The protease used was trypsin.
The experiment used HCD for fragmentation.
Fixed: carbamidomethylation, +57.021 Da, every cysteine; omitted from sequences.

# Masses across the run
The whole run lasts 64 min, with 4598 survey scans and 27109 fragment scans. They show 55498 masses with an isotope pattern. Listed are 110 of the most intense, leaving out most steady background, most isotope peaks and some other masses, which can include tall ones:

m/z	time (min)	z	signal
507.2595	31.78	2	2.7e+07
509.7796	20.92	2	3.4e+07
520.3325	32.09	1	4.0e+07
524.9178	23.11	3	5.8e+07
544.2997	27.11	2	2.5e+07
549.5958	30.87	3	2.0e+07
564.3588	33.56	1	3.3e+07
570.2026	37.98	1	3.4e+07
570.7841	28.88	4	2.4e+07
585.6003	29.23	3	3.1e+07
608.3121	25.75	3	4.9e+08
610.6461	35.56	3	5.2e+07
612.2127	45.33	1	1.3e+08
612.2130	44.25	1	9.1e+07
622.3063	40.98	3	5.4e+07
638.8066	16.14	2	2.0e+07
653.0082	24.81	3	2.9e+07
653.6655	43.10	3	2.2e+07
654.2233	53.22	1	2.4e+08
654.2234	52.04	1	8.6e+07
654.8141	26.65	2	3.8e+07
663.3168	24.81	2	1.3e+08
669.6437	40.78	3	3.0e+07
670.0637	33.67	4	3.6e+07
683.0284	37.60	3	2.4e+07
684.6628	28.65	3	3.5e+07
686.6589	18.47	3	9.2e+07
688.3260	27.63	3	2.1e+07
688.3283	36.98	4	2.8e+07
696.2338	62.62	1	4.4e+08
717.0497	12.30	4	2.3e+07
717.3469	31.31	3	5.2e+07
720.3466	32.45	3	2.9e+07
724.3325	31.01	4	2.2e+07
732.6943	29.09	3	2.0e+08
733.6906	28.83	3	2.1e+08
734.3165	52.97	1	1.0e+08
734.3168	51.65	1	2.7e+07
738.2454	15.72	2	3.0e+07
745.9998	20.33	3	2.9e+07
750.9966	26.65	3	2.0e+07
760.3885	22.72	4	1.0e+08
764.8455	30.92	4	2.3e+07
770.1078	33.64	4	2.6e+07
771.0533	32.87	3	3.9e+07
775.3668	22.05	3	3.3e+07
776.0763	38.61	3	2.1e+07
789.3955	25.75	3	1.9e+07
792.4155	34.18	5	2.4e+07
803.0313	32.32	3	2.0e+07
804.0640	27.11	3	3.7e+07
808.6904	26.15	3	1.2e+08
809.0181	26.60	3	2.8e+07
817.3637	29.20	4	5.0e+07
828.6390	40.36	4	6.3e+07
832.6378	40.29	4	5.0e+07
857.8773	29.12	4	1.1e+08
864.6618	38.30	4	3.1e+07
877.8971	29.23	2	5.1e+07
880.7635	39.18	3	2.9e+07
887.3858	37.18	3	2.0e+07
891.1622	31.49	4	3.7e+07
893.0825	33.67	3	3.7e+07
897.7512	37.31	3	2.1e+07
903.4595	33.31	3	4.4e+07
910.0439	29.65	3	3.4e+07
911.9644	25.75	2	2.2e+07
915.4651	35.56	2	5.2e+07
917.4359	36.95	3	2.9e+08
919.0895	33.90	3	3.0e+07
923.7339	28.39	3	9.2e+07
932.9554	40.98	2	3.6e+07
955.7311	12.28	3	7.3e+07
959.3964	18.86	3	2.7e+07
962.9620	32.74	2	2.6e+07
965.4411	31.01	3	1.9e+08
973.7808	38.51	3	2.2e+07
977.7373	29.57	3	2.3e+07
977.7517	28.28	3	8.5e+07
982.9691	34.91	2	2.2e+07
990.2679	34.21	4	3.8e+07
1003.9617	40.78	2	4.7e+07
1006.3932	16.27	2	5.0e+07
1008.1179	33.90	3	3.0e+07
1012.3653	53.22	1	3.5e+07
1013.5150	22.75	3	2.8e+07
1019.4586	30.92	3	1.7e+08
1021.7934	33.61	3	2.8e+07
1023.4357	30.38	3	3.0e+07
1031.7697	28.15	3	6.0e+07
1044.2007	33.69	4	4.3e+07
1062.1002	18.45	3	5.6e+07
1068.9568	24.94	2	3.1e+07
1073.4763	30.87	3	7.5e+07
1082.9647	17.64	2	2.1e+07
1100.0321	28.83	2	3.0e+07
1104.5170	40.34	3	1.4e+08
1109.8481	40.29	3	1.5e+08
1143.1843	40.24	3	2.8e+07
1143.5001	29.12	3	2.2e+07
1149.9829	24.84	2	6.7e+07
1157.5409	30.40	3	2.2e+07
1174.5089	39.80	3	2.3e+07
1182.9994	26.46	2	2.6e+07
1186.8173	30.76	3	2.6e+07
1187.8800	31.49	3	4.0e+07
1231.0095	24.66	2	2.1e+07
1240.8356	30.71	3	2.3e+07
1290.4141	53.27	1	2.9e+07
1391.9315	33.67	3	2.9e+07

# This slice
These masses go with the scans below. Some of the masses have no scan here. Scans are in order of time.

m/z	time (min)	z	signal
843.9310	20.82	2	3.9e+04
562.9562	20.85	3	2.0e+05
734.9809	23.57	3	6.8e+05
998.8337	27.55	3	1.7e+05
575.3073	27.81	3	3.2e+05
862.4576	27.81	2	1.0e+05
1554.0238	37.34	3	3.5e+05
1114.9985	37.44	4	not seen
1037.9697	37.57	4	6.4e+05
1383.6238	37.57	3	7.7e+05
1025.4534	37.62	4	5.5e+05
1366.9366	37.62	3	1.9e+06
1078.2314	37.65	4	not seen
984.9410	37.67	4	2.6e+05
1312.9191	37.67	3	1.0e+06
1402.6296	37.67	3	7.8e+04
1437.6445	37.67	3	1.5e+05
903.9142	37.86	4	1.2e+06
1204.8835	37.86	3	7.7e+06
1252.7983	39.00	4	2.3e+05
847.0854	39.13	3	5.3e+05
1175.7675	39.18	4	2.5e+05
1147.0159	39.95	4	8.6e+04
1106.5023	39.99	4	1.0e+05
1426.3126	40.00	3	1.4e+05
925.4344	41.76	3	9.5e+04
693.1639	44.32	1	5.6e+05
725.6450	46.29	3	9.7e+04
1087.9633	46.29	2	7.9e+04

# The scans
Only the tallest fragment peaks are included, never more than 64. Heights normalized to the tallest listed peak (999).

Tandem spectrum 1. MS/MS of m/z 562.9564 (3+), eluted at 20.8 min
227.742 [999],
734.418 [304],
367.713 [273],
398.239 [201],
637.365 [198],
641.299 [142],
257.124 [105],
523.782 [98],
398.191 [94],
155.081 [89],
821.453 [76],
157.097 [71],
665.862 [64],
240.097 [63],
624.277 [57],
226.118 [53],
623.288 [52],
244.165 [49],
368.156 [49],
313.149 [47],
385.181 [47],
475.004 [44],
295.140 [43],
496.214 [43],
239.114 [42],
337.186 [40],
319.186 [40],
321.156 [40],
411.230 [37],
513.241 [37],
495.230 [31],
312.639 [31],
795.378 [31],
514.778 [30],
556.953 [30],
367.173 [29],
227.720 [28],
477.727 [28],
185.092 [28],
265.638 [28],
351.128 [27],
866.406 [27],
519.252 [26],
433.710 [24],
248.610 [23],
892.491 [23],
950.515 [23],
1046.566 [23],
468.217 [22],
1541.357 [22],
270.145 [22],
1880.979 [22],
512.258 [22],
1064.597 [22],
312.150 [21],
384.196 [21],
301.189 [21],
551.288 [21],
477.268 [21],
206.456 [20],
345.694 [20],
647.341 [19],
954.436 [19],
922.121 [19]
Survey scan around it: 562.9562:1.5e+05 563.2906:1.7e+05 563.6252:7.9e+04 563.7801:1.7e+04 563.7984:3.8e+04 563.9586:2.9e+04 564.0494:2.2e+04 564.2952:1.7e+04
Peak assignments:
155.08,int(PG)
157.10,int(SP-CO)
185.09,int(SP)
226.12,int(QP)
239.11,b2-H2O
240.10,b2-NH3
244.17,y2
257.12,b2
301.19,y3
313.15,int(PGAS)
319.19,y7 2+
337.19,int(PPAA)
367.17,b3-H2O
367.71,y8 2+
368.16,b3-NH3
385.18,b3
398.24,y4
411.23,y9 2+
495.23,b4-H2O
496.21,b4-NH3
513.24,b4
514.78,y12-H2O 2+
523.78,y12 2+
556.95,parent-H2O 3+
623.29,b5-H2O
624.28,b5-NH3
637.37,y7
641.30,b5
734.42,y8
795.38,b7
821.45,y9
866.41,b8
892.49,y10
1046.57,y12
Peptide: QQQQQPGASPPAAPGPK (confidence 0.99)

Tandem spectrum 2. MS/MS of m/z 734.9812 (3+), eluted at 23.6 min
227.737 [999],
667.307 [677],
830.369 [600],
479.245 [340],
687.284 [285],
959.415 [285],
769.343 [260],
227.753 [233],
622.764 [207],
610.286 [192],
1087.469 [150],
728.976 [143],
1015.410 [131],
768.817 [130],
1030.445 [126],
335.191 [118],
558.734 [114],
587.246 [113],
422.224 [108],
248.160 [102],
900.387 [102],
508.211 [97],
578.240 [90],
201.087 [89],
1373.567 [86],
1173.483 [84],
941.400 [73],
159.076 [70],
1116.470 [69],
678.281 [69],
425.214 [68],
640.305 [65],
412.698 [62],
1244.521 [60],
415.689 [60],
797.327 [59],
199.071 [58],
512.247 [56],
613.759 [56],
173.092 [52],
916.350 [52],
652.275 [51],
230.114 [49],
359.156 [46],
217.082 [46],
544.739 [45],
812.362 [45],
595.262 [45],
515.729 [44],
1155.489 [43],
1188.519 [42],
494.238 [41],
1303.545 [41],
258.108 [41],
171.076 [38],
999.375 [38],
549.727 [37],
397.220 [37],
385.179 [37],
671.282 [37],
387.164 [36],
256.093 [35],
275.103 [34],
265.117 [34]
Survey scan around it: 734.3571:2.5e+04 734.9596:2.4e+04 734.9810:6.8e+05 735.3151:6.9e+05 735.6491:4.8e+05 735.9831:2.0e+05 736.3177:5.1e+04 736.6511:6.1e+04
Peak assignments:
159.08,int(TG)
173.09,int(AE-CO)
199.07,int(DT-H2O)
201.09,int(AE)
217.08,int(DT)
230.11,int(TGA)
248.16,y2
258.11,int(QE)
335.19,y3
359.16,int(TGAE)
385.18,b7 2+
397.22,a4
415.69,y8 2+
422.22,y4
425.21,b4
479.25,y5
494.24,b5-H2O
508.21,b9 2+
512.25,b5
515.73,y10 2+
549.73,b10-H2O 2+
558.73,b10 2+
578.24,b11-H2O 2+
587.25,b11 2+
610.29,y6
613.76,b12-H2O 2+
622.76,b12 2+
640.31,b6
652.28,y13 2+
667.31,y7
678.28,b13-H2O 2+
687.28,b13 2+
728.98,parent-H2O 3+
768.82,b14 2+
769.34,b7
797.33,b15 2+
812.36,y8-H2O
830.37,y8
900.39,b8
941.40,y9-H2O
959.42,y9
1015.41,b9
1030.45,y10
1087.47,y11
1116.47,b10
1173.48,b11
1188.52,y12
1244.52,b12
1303.55,y13
1373.57,b13
Peptide: VSTHSQEMDTGAEYGMGSSTK (confidence 0.99)

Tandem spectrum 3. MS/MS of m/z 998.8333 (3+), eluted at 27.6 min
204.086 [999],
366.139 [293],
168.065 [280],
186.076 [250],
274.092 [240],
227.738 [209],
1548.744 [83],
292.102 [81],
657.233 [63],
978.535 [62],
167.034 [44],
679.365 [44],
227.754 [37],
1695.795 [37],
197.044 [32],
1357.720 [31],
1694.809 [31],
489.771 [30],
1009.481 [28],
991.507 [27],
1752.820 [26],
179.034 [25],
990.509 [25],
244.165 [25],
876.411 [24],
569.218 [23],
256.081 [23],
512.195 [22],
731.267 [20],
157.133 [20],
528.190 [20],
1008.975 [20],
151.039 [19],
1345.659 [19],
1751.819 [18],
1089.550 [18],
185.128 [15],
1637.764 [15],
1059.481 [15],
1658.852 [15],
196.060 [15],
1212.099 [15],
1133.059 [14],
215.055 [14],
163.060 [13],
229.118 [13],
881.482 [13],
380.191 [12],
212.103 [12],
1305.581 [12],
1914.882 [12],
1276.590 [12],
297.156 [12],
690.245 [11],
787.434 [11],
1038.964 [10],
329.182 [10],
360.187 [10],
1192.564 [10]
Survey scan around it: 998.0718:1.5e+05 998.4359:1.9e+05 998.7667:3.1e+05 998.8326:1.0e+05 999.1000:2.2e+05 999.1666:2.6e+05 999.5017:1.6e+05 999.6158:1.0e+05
Peak assignments:
157.13,a2
185.13,b2
489.77,y9 2+
679.37,y13 2+
881.48,y8
978.54,y9
1008.98,b21 2+
1009.48,b21 2+ isotope
1089.55,y20 2+
1133.06,y21 2+
1212.10,y23 2+
1357.72,y13
1637.76,b17
Peptide: AIASASASASGPCIHQQPPGQPPPPQLSSR (confidence 0.60)

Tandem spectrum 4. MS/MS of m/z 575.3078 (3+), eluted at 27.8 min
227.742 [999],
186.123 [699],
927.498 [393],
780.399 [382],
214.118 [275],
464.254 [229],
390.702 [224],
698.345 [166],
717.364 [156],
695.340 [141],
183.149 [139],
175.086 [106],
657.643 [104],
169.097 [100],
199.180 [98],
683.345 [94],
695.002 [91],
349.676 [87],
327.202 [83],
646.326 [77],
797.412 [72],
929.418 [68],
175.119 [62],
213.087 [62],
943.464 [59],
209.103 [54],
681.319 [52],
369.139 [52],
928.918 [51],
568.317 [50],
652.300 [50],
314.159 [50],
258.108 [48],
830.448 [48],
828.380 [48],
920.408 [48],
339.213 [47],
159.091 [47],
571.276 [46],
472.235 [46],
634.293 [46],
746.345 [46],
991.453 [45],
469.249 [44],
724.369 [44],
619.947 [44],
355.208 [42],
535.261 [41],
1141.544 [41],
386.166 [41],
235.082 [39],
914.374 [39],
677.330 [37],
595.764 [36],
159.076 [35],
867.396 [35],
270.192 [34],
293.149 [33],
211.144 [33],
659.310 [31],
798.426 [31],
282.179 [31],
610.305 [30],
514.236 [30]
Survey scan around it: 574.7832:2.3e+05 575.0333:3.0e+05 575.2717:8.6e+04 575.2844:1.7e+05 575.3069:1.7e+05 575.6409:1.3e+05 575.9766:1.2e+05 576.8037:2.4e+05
Peak assignments:
175.12,y1
258.11,b2
282.18,int(PIA)
369.14,b3-NH3
386.17,b3
464.25,y9 2+
646.33,y6
681.32,b6-NH3
698.35,b6
717.36,y7
797.41,b7
798.43,y15 2+
830.45,y8
927.50,y9
Peptide: QEQIQAVPIANSQAAR (confidence 0.99)

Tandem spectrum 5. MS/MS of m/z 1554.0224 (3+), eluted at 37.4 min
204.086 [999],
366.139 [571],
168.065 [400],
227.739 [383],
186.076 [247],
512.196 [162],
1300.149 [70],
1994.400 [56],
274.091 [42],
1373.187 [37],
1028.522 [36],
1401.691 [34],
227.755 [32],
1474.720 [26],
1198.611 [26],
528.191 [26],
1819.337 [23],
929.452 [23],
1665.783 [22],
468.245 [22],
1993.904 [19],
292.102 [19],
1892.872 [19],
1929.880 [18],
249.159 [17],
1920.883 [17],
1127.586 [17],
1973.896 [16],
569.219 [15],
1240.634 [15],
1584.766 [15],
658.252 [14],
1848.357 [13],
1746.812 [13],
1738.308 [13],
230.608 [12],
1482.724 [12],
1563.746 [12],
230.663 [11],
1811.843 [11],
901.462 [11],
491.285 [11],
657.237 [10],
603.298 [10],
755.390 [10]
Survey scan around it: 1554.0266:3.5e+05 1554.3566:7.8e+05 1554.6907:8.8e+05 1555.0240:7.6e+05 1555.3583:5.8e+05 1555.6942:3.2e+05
Peak assignments:
168.07,HexNAc-2H2O oxonium
186.08,HexNAc-H2O oxonium
204.09,HexNAc oxonium
249.16,a2
274.09,NeuAc-H2O oxonium
292.10,NeuAc oxonium
366.14,HexHexNAc oxonium
468.25,y4
491.29,b4
512.20,HexHexNAcFuc oxonium
528.19,Hex2HexNAc oxonium
657.24,HexHexNAcNeuAc oxonium
755.39,y7
929.45,b7
1028.52,b8
1127.59,b9
1198.61,b10
1300.15,Y1 2+
1373.19,Y1+Fuc 2+
1401.69,Y2 2+
1474.72,Y2+Fuc 2+
1482.72,Y3 2+
1563.75,Y4 2+
Peptide: YIITWDHVVALSN(HexNAc5Hex5Fuc1NeuAc1)ESTVTGYK selected as M+1 (confidence 0.90)

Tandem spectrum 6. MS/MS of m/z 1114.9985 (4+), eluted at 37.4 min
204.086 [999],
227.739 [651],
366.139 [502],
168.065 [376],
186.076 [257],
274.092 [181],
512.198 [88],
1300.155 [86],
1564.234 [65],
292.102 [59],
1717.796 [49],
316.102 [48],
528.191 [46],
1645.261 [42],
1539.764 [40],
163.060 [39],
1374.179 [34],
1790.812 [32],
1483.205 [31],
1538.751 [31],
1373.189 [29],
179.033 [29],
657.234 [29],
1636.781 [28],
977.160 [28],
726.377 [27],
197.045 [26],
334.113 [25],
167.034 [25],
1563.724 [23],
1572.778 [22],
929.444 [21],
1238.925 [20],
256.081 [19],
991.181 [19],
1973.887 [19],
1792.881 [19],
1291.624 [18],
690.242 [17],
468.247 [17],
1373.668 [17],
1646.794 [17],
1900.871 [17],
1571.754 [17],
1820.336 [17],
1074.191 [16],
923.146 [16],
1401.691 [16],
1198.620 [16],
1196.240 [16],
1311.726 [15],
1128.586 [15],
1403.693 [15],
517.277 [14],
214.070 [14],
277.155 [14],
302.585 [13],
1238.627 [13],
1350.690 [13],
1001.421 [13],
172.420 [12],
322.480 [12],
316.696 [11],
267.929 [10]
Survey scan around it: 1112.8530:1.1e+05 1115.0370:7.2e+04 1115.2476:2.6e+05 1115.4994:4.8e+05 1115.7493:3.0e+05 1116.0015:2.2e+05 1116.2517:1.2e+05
Peak assignments:
168.07,HexNAc-2H2O oxonium
186.08,HexNAc-H2O oxonium
204.09,HexNAc oxonium
274.09,NeuAc-H2O oxonium
277.16,b2
292.10,NeuAc oxonium
366.14,HexHexNAc oxonium
468.25,y4
512.20,HexHexNAcFuc oxonium
528.19,Hex2HexNAc oxonium
657.23,HexHexNAcNeuAc oxonium
929.44,b7
1198.62,b10
1300.16,Y1 2+
1311.73,b11
1350.69,y13-H2O
1373.19,Y1+Fuc 2+
1401.69,Y2 2+
1563.72,Y4 2+
1564.23,Y4 2+ isotope
Peptide: YIITWDHVVALSN(HexNAc4Hex5Fuc1NeuAc1)ESTVTGYK selected as M+1 (confidence 0.90)

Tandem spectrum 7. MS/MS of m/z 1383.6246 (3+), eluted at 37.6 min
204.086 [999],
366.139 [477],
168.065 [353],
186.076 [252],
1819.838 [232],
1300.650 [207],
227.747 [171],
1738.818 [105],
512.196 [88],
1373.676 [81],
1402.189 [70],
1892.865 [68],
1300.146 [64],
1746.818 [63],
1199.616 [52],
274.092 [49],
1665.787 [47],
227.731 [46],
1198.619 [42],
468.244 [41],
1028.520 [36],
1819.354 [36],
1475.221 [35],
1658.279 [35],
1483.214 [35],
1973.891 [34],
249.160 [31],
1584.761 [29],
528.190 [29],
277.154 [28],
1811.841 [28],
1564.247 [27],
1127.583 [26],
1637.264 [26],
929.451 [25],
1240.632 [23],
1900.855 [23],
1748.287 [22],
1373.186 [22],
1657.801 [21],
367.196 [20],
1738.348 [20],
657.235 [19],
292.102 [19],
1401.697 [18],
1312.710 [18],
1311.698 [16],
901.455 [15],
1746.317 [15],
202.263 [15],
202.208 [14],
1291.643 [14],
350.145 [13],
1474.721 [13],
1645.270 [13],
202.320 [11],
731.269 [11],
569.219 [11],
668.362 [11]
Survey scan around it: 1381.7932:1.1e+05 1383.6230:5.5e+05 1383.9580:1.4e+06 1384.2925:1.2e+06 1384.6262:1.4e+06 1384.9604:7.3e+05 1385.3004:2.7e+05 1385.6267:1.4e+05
Peak assignments:
168.07,HexNAc-2H2O oxonium
186.08,HexNAc-H2O oxonium
204.09,HexNAc oxonium
249.16,a2
277.15,b2
366.14,HexHexNAc oxonium
367.20,y3
468.24,y4
512.20,HexHexNAcFuc oxonium
528.19,Hex2HexNAc oxonium
668.36,y6
901.46,a7
929.45,b7
1028.52,b8
1127.58,b9
1198.62,b10
1199.62,b10 isotope
1300.15,Y1 2+
1311.70,b11
1312.71,b11 isotope
1373.19,Y1+Fuc 2+
1401.70,Y2 2+
1474.72,Y2+Fuc 2+
1475.22,Y2+Fuc 2+ isotope
Peptide: YIITWDHVVALSNESTVTGYK plus an N-glycan near 1753 Da; its composition is open (confidence 0.90)

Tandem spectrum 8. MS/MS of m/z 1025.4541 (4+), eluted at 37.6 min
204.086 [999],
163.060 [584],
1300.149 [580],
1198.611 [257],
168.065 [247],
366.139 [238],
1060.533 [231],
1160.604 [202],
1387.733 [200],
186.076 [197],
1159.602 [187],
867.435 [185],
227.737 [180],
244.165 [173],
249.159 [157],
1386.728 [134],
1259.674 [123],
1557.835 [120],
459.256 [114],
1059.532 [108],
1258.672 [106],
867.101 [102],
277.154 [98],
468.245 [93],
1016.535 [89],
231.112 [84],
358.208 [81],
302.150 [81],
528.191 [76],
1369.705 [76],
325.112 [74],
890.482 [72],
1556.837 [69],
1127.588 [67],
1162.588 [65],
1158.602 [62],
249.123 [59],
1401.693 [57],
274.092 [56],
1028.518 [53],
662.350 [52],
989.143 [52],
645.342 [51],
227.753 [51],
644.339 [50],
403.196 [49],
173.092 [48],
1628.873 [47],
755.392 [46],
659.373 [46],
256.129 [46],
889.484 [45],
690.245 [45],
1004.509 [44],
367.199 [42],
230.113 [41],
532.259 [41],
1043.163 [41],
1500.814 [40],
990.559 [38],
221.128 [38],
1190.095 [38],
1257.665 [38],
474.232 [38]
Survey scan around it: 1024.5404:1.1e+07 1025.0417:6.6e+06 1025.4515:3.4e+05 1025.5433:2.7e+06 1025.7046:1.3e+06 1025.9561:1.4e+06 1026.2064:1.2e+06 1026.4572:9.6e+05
Peak assignments:
168.07,HexNAc-2H2O oxonium
186.08,HexNAc-H2O oxonium
204.09,HexNAc oxonium
249.16,a2
277.15,b2
366.14,HexHexNAc oxonium
367.20,y3
468.25,y4
528.19,Hex2HexNAc oxonium
755.39,y7
867.10,Y1 3+
867.44,Y1 3+ isotope
1028.52,b8
1060.53,y19 2+
1127.59,b9
1300.15,Y1 2+
1401.69,Y2 2+
Peptide: YIITWDHVVALSN(HexNAc2Hex8)ESTVTGYK (confidence 0.90)

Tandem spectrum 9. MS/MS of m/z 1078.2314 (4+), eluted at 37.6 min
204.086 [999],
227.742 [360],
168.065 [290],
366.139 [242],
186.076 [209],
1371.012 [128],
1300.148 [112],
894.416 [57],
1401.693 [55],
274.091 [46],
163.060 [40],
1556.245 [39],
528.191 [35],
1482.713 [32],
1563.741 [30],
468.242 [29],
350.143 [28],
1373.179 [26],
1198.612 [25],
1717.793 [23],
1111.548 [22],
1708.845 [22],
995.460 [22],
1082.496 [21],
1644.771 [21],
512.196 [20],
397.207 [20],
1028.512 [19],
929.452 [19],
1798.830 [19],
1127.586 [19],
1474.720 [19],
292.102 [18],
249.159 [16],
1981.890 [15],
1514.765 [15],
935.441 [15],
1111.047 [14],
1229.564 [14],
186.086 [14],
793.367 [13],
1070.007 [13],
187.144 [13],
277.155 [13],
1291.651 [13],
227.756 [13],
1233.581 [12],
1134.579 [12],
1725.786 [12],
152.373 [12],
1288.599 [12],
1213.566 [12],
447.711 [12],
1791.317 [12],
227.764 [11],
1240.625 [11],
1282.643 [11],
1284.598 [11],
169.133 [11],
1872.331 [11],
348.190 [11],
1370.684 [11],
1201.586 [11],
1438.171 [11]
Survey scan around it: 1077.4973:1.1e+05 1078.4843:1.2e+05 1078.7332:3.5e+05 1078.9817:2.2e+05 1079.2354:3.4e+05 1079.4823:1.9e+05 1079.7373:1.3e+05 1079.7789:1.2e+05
Peak assignments:
168.07,HexNAc-2H2O oxonium
186.08,HexNAc-H2O oxonium
204.09,HexNAc oxonium
249.16,a2
274.09,NeuAc-H2O oxonium
277.16,b2
292.10,NeuAc oxonium
366.14,HexHexNAc oxonium
468.24,y4
528.19,Hex2HexNAc oxonium
929.45,b7
1028.51,b8
1127.59,b9
1198.61,b10
1300.15,Y1 2+
1401.69,Y2 2+
1482.71,Y3 2+
1563.74,Y4 2+
1644.77,Y5 2+
Peptide: YIITWDHVVALSNESTVTGYK with an N-glycan of about 1914 Da, composition not settled (confidence 0.90)

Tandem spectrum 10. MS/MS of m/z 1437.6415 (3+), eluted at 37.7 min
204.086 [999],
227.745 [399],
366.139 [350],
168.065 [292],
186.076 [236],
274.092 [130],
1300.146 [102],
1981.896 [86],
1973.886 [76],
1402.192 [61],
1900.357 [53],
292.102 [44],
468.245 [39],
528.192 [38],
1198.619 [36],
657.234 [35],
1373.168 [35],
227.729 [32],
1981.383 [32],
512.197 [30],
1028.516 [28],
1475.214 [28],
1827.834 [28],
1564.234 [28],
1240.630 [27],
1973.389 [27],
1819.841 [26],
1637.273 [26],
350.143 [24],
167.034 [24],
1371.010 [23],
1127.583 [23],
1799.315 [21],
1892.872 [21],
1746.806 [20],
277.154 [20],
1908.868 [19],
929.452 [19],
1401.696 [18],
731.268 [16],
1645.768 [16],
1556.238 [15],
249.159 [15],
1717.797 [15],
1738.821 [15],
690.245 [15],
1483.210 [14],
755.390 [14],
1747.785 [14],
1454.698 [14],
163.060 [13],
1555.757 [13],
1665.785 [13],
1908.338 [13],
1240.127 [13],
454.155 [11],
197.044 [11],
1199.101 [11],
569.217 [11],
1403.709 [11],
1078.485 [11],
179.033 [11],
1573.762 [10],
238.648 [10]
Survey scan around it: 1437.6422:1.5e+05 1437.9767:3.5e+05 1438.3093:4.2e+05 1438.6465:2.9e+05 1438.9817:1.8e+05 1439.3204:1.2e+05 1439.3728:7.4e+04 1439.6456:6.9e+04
Peak assignments:
168.07,HexNAc-2H2O oxonium
186.08,HexNAc-H2O oxonium
204.09,HexNAc oxonium
249.16,a2
277.15,b2
366.14,HexHexNAc oxonium
468.25,y4
512.20,HexHexNAcFuc oxonium
528.19,Hex2HexNAc oxonium
755.39,y7
929.45,b7
1028.52,b8
1127.58,b9
1198.62,b10
1300.15,Y1 2+
1373.17,Y1+Fuc 2+
1401.70,Y2 2+
Peptide: YIITWDHVVALSNESTVTGYK plus an N-glycan near 1915 Da; its composition is open (confidence 0.90)

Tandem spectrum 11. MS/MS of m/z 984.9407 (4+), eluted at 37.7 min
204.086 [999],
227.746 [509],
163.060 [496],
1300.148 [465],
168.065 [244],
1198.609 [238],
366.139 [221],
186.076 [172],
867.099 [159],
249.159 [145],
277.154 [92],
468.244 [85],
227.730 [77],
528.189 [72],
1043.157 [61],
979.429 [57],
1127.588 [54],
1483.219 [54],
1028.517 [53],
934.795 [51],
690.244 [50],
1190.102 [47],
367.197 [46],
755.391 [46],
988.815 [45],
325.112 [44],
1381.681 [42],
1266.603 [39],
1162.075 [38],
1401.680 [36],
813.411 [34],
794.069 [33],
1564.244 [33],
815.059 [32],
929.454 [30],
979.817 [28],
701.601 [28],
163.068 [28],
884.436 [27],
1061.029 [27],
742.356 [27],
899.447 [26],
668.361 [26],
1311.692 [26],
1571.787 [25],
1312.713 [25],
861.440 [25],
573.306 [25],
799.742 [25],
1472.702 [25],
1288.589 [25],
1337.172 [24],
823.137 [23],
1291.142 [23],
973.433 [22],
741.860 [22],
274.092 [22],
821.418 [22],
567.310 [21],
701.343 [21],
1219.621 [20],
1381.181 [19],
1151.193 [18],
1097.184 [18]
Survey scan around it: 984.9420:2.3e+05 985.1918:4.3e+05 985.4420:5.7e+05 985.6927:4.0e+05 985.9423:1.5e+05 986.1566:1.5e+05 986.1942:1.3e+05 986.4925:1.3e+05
Peak assignments:
168.07,HexNAc-2H2O oxonium
186.08,HexNAc-H2O oxonium
204.09,HexNAc oxonium
249.16,a2
277.15,b2
366.14,HexHexNAc oxonium
367.20,y3
468.24,y4
528.19,Hex2HexNAc oxonium
567.31,y5
668.36,y6
701.34,Y2 4+
741.86,Y3 4+
755.39,y7
821.42,b14 2+
867.10,Y1 3+
884.44,y8
929.45,b7
934.80,Y2 3+
988.82,Y3 3+
1028.52,b8
1127.59,b9
1198.61,b10
1300.15,Y1 2+
1311.69,b11
1401.68,Y2 2+
Peptide: YIITWDHVVALSN(HexNAc2Hex7)ESTVTGYK (confidence 0.90)

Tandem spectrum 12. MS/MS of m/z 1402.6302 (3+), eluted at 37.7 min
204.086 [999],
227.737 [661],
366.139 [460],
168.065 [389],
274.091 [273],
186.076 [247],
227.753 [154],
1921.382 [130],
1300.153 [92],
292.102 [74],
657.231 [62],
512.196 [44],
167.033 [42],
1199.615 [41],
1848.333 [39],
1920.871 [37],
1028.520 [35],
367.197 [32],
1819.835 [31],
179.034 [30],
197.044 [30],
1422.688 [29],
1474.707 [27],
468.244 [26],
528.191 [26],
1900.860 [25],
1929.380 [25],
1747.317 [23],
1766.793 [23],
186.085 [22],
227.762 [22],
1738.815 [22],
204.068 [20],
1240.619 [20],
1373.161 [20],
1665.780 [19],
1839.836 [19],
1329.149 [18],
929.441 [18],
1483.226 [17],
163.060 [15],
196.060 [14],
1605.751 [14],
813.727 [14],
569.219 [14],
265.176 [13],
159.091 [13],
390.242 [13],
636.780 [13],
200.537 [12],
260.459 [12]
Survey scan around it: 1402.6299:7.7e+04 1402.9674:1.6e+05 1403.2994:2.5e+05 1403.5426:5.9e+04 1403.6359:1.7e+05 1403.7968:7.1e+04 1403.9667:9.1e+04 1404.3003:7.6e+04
Peak assignments:
159.09,imm(W)
168.07,HexNAc-2H2O oxonium
186.08,HexNAc-H2O oxonium
204.09,HexNAc oxonium
366.14,HexHexNAc oxonium
367.20,y3
390.24,b3
468.24,y4
512.20,HexHexNAcFuc oxonium
528.19,Hex2HexNAc oxonium
929.44,b7
1028.52,b8
1300.15,Y1 2+
1373.16,Y1+Fuc 2+
1474.71,Y2+Fuc 2+
Peptide: YIITWDHVVALSNESTVTGYK, glycosylated (about 1810 Da of glycan, composition uncertain) (confidence 0.90)

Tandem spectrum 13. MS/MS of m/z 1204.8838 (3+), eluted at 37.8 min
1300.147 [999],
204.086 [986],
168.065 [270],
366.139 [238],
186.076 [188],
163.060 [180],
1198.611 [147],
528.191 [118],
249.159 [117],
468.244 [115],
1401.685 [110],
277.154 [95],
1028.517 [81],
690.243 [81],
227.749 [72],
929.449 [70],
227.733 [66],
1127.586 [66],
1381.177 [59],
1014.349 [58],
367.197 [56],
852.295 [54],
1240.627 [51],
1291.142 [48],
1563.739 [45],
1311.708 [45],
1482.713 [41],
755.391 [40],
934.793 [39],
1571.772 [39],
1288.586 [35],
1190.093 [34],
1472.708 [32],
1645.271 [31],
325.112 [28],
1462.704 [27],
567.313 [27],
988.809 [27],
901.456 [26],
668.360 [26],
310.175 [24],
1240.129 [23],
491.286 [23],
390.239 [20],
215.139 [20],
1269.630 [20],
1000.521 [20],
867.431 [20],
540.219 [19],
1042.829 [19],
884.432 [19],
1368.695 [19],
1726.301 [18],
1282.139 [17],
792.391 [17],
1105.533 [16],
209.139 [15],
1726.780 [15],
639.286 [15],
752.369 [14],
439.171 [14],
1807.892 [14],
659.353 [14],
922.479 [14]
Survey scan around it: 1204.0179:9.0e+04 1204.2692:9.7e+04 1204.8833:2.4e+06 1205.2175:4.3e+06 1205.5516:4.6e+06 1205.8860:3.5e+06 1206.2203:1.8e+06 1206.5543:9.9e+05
Peak assignments:
168.07,HexNAc-2H2O oxonium
186.08,HexNAc-H2O oxonium
204.09,HexNAc oxonium
215.14,int(IT)
249.16,a2
277.15,b2
310.18,y2
366.14,HexHexNAc oxonium
367.20,y3
390.24,b3
439.17,int(WDH)
468.24,y4
491.29,b4
528.19,Hex2HexNAc oxonium
540.22,int(TWDH)
567.31,y5
659.35,b5-H2O
668.36,y6
755.39,y7
792.39,b6
884.43,y8
901.46,a7
929.45,b7
934.79,Y2 3+
988.81,Y3 3+
1000.52,a8
1028.52,b8
1042.83,Y4 3+
1127.59,b9
1269.63,y12
1300.15,Y1 2+
1311.71,b11
1368.70,y13
1401.69,Y2 2+
1482.71,Y3 2+
1563.74,Y4 2+
Peptide: YIITWDHVVALSN(HexNAc2Hex5)ESTVTGYK (confidence 0.90)

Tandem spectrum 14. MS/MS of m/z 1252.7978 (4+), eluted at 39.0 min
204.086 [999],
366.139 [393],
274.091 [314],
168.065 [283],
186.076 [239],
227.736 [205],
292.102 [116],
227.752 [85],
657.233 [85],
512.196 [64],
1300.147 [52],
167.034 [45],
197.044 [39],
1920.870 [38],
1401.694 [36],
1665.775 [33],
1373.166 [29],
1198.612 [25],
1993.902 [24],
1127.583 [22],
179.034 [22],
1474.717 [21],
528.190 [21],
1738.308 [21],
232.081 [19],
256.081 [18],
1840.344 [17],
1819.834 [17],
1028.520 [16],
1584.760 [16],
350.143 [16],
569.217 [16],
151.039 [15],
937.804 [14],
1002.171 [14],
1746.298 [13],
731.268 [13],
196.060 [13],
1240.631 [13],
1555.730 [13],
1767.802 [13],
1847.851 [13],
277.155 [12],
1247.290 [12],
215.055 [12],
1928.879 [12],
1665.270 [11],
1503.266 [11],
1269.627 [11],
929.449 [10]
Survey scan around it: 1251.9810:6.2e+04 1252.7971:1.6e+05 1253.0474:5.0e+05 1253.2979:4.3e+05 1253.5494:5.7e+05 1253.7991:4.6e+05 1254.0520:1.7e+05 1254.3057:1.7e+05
Peak assignments:
168.07,HexNAc-2H2O oxonium
186.08,HexNAc-H2O oxonium
204.09,HexNAc oxonium
274.09,NeuAc-H2O oxonium
277.16,b2
292.10,NeuAc oxonium
366.14,HexHexNAc oxonium
512.20,HexHexNAcFuc oxonium
528.19,Hex2HexNAc oxonium
657.23,HexHexNAcNeuAc oxonium
929.45,b7
1028.52,b8
1127.58,b9
1198.61,b10
1269.63,y12
1300.15,Y1 2+
1373.17,Y1+Fuc 2+
1401.69,Y2 2+
1474.72,Y2+Fuc 2+
Peptide: YIITWDHVVALSNESTVTGYK with an N-glycan of about 2612 Da, composition not settled (confidence 0.90)

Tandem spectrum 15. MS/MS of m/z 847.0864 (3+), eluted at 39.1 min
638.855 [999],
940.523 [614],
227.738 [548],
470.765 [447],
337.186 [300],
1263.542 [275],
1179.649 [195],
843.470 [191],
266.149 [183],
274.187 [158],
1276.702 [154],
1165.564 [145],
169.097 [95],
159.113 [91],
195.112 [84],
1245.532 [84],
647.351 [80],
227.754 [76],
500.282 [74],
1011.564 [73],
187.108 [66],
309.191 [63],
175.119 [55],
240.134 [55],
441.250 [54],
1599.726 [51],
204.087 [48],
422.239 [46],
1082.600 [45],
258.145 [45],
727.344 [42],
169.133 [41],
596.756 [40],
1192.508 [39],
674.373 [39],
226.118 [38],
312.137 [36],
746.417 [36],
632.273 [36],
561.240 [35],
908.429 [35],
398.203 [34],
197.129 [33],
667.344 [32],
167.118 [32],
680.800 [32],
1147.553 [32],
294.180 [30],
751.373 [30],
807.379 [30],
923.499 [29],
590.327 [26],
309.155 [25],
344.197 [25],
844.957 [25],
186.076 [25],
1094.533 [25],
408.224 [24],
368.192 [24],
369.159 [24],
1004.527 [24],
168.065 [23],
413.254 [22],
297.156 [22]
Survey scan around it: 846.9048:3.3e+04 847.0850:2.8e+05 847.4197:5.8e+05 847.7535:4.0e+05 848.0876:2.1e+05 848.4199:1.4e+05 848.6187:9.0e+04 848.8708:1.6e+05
Peak assignments:
159.11,a2
167.12,int(PP-CO)
169.10,b2-H2O
169.13,int(PV-CO)
175.12,y1
187.11,b2
195.11,int(PP)
197.13,int(PV)
226.12,int(PQ)
240.13,b3-H2O
258.15,b3
266.15,int(APP)
274.19,y2
294.18,int(PPV)
297.16,int(PQA)
337.19,int(AAPP)
344.20,int(PVF)
368.19,int(PQAA)
398.20,b5-H2O
422.24,y7 2+
441.25,int(PPVF)
470.77,y8 2+
500.28,y4
590.33,y11 2+
638.86,y12 2+
647.35,y5
667.34,int(PPVFPE)
674.37,y13 2+
727.34,b8-H3PO4
746.42,y6
843.47,y7
923.50,y8-NH3
940.52,y8
1011.56,y9
1082.60,y10
1094.53,b12-H3PO4
1165.56,b13-H3PO4
1179.65,y11
1192.51,b12
1245.53,b13-H2O
1263.54,b13
1276.70,y12
1599.73,b17
Peptide: SVATGPMT(ph)PQAAAPPAAPPVFPEVR (confidence 0.75) or SVAT(ph)GPMTPQAAAPPAAPPVFPEVR (confidence 0.15)
Too few site-determining ions to place the modification firmly.

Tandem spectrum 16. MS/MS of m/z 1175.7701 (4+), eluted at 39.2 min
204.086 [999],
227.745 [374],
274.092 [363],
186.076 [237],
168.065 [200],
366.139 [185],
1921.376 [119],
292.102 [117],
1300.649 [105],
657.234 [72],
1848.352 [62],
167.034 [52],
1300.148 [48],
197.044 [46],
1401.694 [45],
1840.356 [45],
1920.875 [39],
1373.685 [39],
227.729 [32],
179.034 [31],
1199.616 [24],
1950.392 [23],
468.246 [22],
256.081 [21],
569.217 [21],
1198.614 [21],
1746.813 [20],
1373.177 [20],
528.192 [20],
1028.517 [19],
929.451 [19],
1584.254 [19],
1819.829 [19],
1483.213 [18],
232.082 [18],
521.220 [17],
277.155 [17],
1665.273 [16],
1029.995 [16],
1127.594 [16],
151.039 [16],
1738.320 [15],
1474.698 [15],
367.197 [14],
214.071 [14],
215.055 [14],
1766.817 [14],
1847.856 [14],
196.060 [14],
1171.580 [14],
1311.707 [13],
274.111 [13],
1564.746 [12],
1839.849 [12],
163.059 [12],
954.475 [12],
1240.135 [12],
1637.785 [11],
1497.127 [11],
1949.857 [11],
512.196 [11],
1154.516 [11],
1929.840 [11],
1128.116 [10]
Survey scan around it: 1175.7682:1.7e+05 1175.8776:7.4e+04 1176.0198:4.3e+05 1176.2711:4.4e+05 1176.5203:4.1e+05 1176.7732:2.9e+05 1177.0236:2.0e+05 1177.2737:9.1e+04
Peak assignments:
168.07,HexNAc-2H2O oxonium
186.08,HexNAc-H2O oxonium
204.09,HexNAc oxonium
274.09,NeuAc-H2O oxonium
277.16,b2
292.10,NeuAc oxonium
366.14,HexHexNAc oxonium
367.20,y3
468.25,y4
512.20,HexHexNAcFuc oxonium
528.19,Hex2HexNAc oxonium
657.23,HexHexNAcNeuAc oxonium
929.45,b7
1028.52,b8
1127.59,b9
1198.61,b10
1199.62,b10 isotope
1300.15,Y1 2+
1300.65,Y1 2+ isotope
1311.71,b11
1373.18,Y1+Fuc 2+
1373.69,Y1+Fuc 2+ isotope
1401.69,Y2 2+
Peptide: YIITWDHVVALSN(HexNAc6Hex4Fuc1NeuAc1)ESTVTGYK (confidence 0.90)

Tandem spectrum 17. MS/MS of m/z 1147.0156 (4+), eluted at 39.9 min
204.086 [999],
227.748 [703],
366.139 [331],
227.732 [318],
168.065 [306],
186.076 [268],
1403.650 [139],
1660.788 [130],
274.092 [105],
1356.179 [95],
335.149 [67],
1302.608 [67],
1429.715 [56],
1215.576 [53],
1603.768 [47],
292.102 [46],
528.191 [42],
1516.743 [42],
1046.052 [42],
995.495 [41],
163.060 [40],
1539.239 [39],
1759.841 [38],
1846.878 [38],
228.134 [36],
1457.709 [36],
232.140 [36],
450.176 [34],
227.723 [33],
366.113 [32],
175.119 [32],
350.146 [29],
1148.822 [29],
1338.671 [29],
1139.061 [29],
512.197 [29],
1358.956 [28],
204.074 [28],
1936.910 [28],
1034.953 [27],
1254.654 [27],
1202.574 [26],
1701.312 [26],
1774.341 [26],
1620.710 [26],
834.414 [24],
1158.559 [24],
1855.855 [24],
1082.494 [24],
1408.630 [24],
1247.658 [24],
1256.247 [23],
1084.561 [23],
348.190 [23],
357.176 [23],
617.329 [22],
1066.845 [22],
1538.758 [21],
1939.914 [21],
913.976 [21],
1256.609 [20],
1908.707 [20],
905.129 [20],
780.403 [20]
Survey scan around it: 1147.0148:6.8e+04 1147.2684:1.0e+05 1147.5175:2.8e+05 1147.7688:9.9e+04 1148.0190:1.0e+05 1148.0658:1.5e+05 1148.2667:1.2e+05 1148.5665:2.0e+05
Peak assignments:
168.07,HexNAc-2H2O oxonium
175.12,y1
186.08,HexNAc-H2O oxonium
204.09,HexNAc oxonium
228.13,b2
335.15,y2
357.18,b3
366.14,HexHexNAc oxonium
450.18,y3
512.20,HexHexNAcFuc oxonium
528.19,Hex2HexNAc oxonium
834.41,y7
1084.56,y9
1254.65,Y0 2+
1356.18,Y1 2+
1538.76,Y3 2+
Peptide: VQEVLNGTEVNLQHLTALVDCR, glycosylated (about 2077 Da of glycan, composition uncertain) (confidence 0.90)

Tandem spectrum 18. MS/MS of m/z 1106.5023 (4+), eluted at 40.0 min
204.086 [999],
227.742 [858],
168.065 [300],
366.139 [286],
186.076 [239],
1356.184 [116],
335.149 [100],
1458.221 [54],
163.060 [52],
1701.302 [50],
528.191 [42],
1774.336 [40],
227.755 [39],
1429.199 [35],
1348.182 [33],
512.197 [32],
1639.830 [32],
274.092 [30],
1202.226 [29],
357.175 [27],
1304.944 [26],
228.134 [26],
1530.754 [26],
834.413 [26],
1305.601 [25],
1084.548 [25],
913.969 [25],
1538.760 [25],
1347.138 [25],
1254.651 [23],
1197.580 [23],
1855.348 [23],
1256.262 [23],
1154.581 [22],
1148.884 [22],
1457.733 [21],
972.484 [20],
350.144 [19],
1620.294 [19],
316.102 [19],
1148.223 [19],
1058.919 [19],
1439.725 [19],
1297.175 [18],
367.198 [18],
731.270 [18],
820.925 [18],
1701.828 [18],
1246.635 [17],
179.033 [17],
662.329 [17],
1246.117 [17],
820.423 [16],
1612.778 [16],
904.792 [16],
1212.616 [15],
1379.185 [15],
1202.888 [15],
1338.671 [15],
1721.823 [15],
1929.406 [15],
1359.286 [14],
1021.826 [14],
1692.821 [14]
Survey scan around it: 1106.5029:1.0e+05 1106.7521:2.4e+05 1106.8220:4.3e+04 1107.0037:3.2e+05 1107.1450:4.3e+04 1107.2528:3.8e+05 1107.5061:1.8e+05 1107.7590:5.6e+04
Peak assignments:
168.07,HexNAc-2H2O oxonium
186.08,HexNAc-H2O oxonium
204.09,HexNAc oxonium
228.13,b2
335.15,y2
357.18,b3
366.14,HexHexNAc oxonium
512.20,HexHexNAcFuc oxonium
528.19,Hex2HexNAc oxonium
662.33,y5
834.41,y7
1084.55,y9
1212.62,y10
1254.65,Y0 2+
1356.18,Y1 2+
1457.73,Y2 2+
1530.75,Y2+Fuc 2+
1538.76,Y3 2+
Peptide: VQEVLNGTEVNLQHLTALVDCR with an N-glycan of about 1915 Da, composition not settled (confidence 0.90)

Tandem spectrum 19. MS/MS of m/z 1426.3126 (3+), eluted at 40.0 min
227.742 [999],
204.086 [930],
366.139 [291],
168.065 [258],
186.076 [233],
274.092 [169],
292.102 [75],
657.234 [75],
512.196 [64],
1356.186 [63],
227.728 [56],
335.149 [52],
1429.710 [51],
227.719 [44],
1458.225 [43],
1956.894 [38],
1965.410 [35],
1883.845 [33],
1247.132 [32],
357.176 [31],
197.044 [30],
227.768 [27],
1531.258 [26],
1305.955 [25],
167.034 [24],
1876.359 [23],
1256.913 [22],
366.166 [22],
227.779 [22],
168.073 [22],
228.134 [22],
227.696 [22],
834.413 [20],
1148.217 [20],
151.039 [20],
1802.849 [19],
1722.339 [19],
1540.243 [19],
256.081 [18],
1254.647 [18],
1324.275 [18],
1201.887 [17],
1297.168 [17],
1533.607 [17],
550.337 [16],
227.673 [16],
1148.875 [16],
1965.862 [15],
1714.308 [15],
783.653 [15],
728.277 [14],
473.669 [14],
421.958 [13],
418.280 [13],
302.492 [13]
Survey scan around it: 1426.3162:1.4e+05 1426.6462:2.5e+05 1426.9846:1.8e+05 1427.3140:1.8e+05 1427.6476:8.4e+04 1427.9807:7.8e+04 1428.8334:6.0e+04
Peak assignments: none
Peptide: not identified

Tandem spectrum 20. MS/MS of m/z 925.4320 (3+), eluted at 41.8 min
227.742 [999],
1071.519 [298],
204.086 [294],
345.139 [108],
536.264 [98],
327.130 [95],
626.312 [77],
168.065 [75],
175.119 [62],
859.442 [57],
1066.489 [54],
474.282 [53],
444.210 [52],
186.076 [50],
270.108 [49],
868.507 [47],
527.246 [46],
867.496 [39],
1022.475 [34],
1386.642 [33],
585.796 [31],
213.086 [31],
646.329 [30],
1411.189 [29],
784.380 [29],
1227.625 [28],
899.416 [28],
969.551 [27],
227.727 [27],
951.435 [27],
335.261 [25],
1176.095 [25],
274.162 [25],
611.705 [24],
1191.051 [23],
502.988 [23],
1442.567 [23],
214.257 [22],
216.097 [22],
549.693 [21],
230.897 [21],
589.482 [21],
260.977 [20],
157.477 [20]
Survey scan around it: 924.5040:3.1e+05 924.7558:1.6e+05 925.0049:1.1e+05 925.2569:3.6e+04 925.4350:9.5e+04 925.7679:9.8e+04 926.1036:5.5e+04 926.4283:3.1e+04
Peak assignments:
175.12,y1
216.10,int(AGS)
270.11,b3-H2O
327.13,b4-H2O
345.14,b4
444.21,b5
474.28,y3
527.25,b6-H2O
536.26,y9 2+
585.80,y10 2+
626.31,b7-H2O
646.33,y5
784.38,b9-H2O
859.44,y7
951.44,y18 2+
1022.48,y20 2+
1071.52,y9
Peptide: (ac)-ASSGVTVSAAGSAGENSEVPDNVGDWLR (confidence 0.90)

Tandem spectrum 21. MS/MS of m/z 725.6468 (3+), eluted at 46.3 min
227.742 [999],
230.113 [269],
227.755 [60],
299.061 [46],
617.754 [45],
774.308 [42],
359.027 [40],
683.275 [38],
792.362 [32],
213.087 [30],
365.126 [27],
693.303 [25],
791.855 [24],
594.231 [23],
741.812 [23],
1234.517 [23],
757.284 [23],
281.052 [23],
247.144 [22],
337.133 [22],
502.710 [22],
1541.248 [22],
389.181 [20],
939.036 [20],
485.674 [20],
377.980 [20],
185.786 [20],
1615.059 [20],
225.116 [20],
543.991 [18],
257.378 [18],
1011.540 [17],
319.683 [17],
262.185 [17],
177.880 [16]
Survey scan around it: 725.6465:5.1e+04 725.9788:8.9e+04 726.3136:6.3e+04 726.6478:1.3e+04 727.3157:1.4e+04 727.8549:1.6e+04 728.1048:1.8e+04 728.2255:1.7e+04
Peak assignments:
213.09,y2-NH3
230.11,y2
365.13,int(FGC)
594.23,y5
693.30,y6
757.28,b7-NH3
774.31,b7
792.36,y7
1234.52,b11-H2O
Peptide: QCEDLGAFTETMVVFGCPN (confidence 0.90)

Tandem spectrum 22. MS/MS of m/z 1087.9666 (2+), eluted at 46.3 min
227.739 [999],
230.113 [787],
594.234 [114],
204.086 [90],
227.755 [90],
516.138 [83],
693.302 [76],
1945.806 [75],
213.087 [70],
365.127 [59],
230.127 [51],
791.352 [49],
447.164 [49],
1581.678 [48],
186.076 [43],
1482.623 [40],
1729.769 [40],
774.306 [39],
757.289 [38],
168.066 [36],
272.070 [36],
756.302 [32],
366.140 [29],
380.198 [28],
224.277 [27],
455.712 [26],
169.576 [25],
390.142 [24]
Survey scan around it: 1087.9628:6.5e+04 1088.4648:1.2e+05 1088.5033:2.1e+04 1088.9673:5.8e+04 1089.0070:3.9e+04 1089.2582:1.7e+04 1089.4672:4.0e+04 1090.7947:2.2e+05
The same neutral mass as scan 21, in a different charge state and at about the same time. Shared peaks include scan 21's b7, y2, y5 and y6.
Peak assignments:
213.09,y2-NH3
230.11,y2
272.07,b2-NH3
365.13,int(FGC)
390.14,y3
447.16,y4
516.14,b4-NH3
594.23,y5
693.30,y6
756.30,b7-H2O
757.29,b7-NH3
774.31,b7
1482.62,b13
1581.68,b14
1945.81,b17
Peptide: QCEDLGAFTETMVVFGCPN (confidence 0.90)

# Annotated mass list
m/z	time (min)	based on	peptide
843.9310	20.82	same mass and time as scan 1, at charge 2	QQQQQPGASPPAAPGPK
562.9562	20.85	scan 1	QQQQQPGASPPAAPGPK
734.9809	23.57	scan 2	VSTHSQEMDTGAEYGMGSSTK
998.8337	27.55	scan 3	AIASASASASGPCIHQQPPGQPPPPQLSSR (uncertain)
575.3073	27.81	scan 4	QEQIQAVPIANSQAAR
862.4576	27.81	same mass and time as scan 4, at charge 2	QEQIQAVPIANSQAAR
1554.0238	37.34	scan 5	YIITWDHVVALSN(HexNAc5Hex5Fuc1NeuAc1)ESTVTGYK selected as M+1
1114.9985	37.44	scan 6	YIITWDHVVALSN(HexNAc4Hex5Fuc1NeuAc1)ESTVTGYK selected as M+1
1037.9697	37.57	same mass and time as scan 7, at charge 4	YIITWDHVVALSNESTVTGYK, glycosylated (about 1753 Da of glycan, composition uncertain)
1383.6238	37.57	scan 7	YIITWDHVVALSNESTVTGYK plus an N-glycan near 1753 Da; its composition is open
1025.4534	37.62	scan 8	YIITWDHVVALSN(HexNAc2Hex8)ESTVTGYK
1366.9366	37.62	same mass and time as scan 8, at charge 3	YIITWDHVVALSN(HexNAc2Hex8)ESTVTGYK
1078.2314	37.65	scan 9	YIITWDHVVALSNESTVTGYK, glycosylated (about 1914 Da of glycan, composition uncertain)
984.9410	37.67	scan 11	YIITWDHVVALSN(HexNAc2Hex7)ESTVTGYK
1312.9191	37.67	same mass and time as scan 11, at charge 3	YIITWDHVVALSN(HexNAc2Hex7)ESTVTGYK
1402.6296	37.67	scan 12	YIITWDHVVALSNESTVTGYK plus an N-glycan near 1810 Da; its composition is open
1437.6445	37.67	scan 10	YIITWDHVVALSNESTVTGYK carrying about 1915 Da of N-glycan of unsettled composition
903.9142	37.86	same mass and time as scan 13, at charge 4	YIITWDHVVALSN(HexNAc2Hex5)ESTVTGYK
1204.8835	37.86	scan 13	YIITWDHVVALSN(HexNAc2Hex5)ESTVTGYK
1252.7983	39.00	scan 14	YIITWDHVVALSNESTVTGYK carrying about 2612 Da of N-glycan of unsettled composition
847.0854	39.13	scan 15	SVATGPMT(ph)PQAAAPPAAPPVFPEVR (site uncertain)
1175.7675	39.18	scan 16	YIITWDHVVALSN(HexNAc6Hex4Fuc1NeuAc1)ESTVTGYK
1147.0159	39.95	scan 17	VQEVLNGTEVNLQHLTALVDCR, glycosylated (about 2077 Da of glycan, composition uncertain)
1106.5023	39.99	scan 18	VQEVLNGTEVNLQHLTALVDCR plus an N-glycan near 1915 Da; its composition is open
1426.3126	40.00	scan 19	not assigned
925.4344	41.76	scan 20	(ac)-ASSGVTVSAAGSAGENSEVPDNVGDWLR
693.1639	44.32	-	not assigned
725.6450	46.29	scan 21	QCEDLGAFTETMVVFGCPN
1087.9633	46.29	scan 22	QCEDLGAFTETMVVFGCPN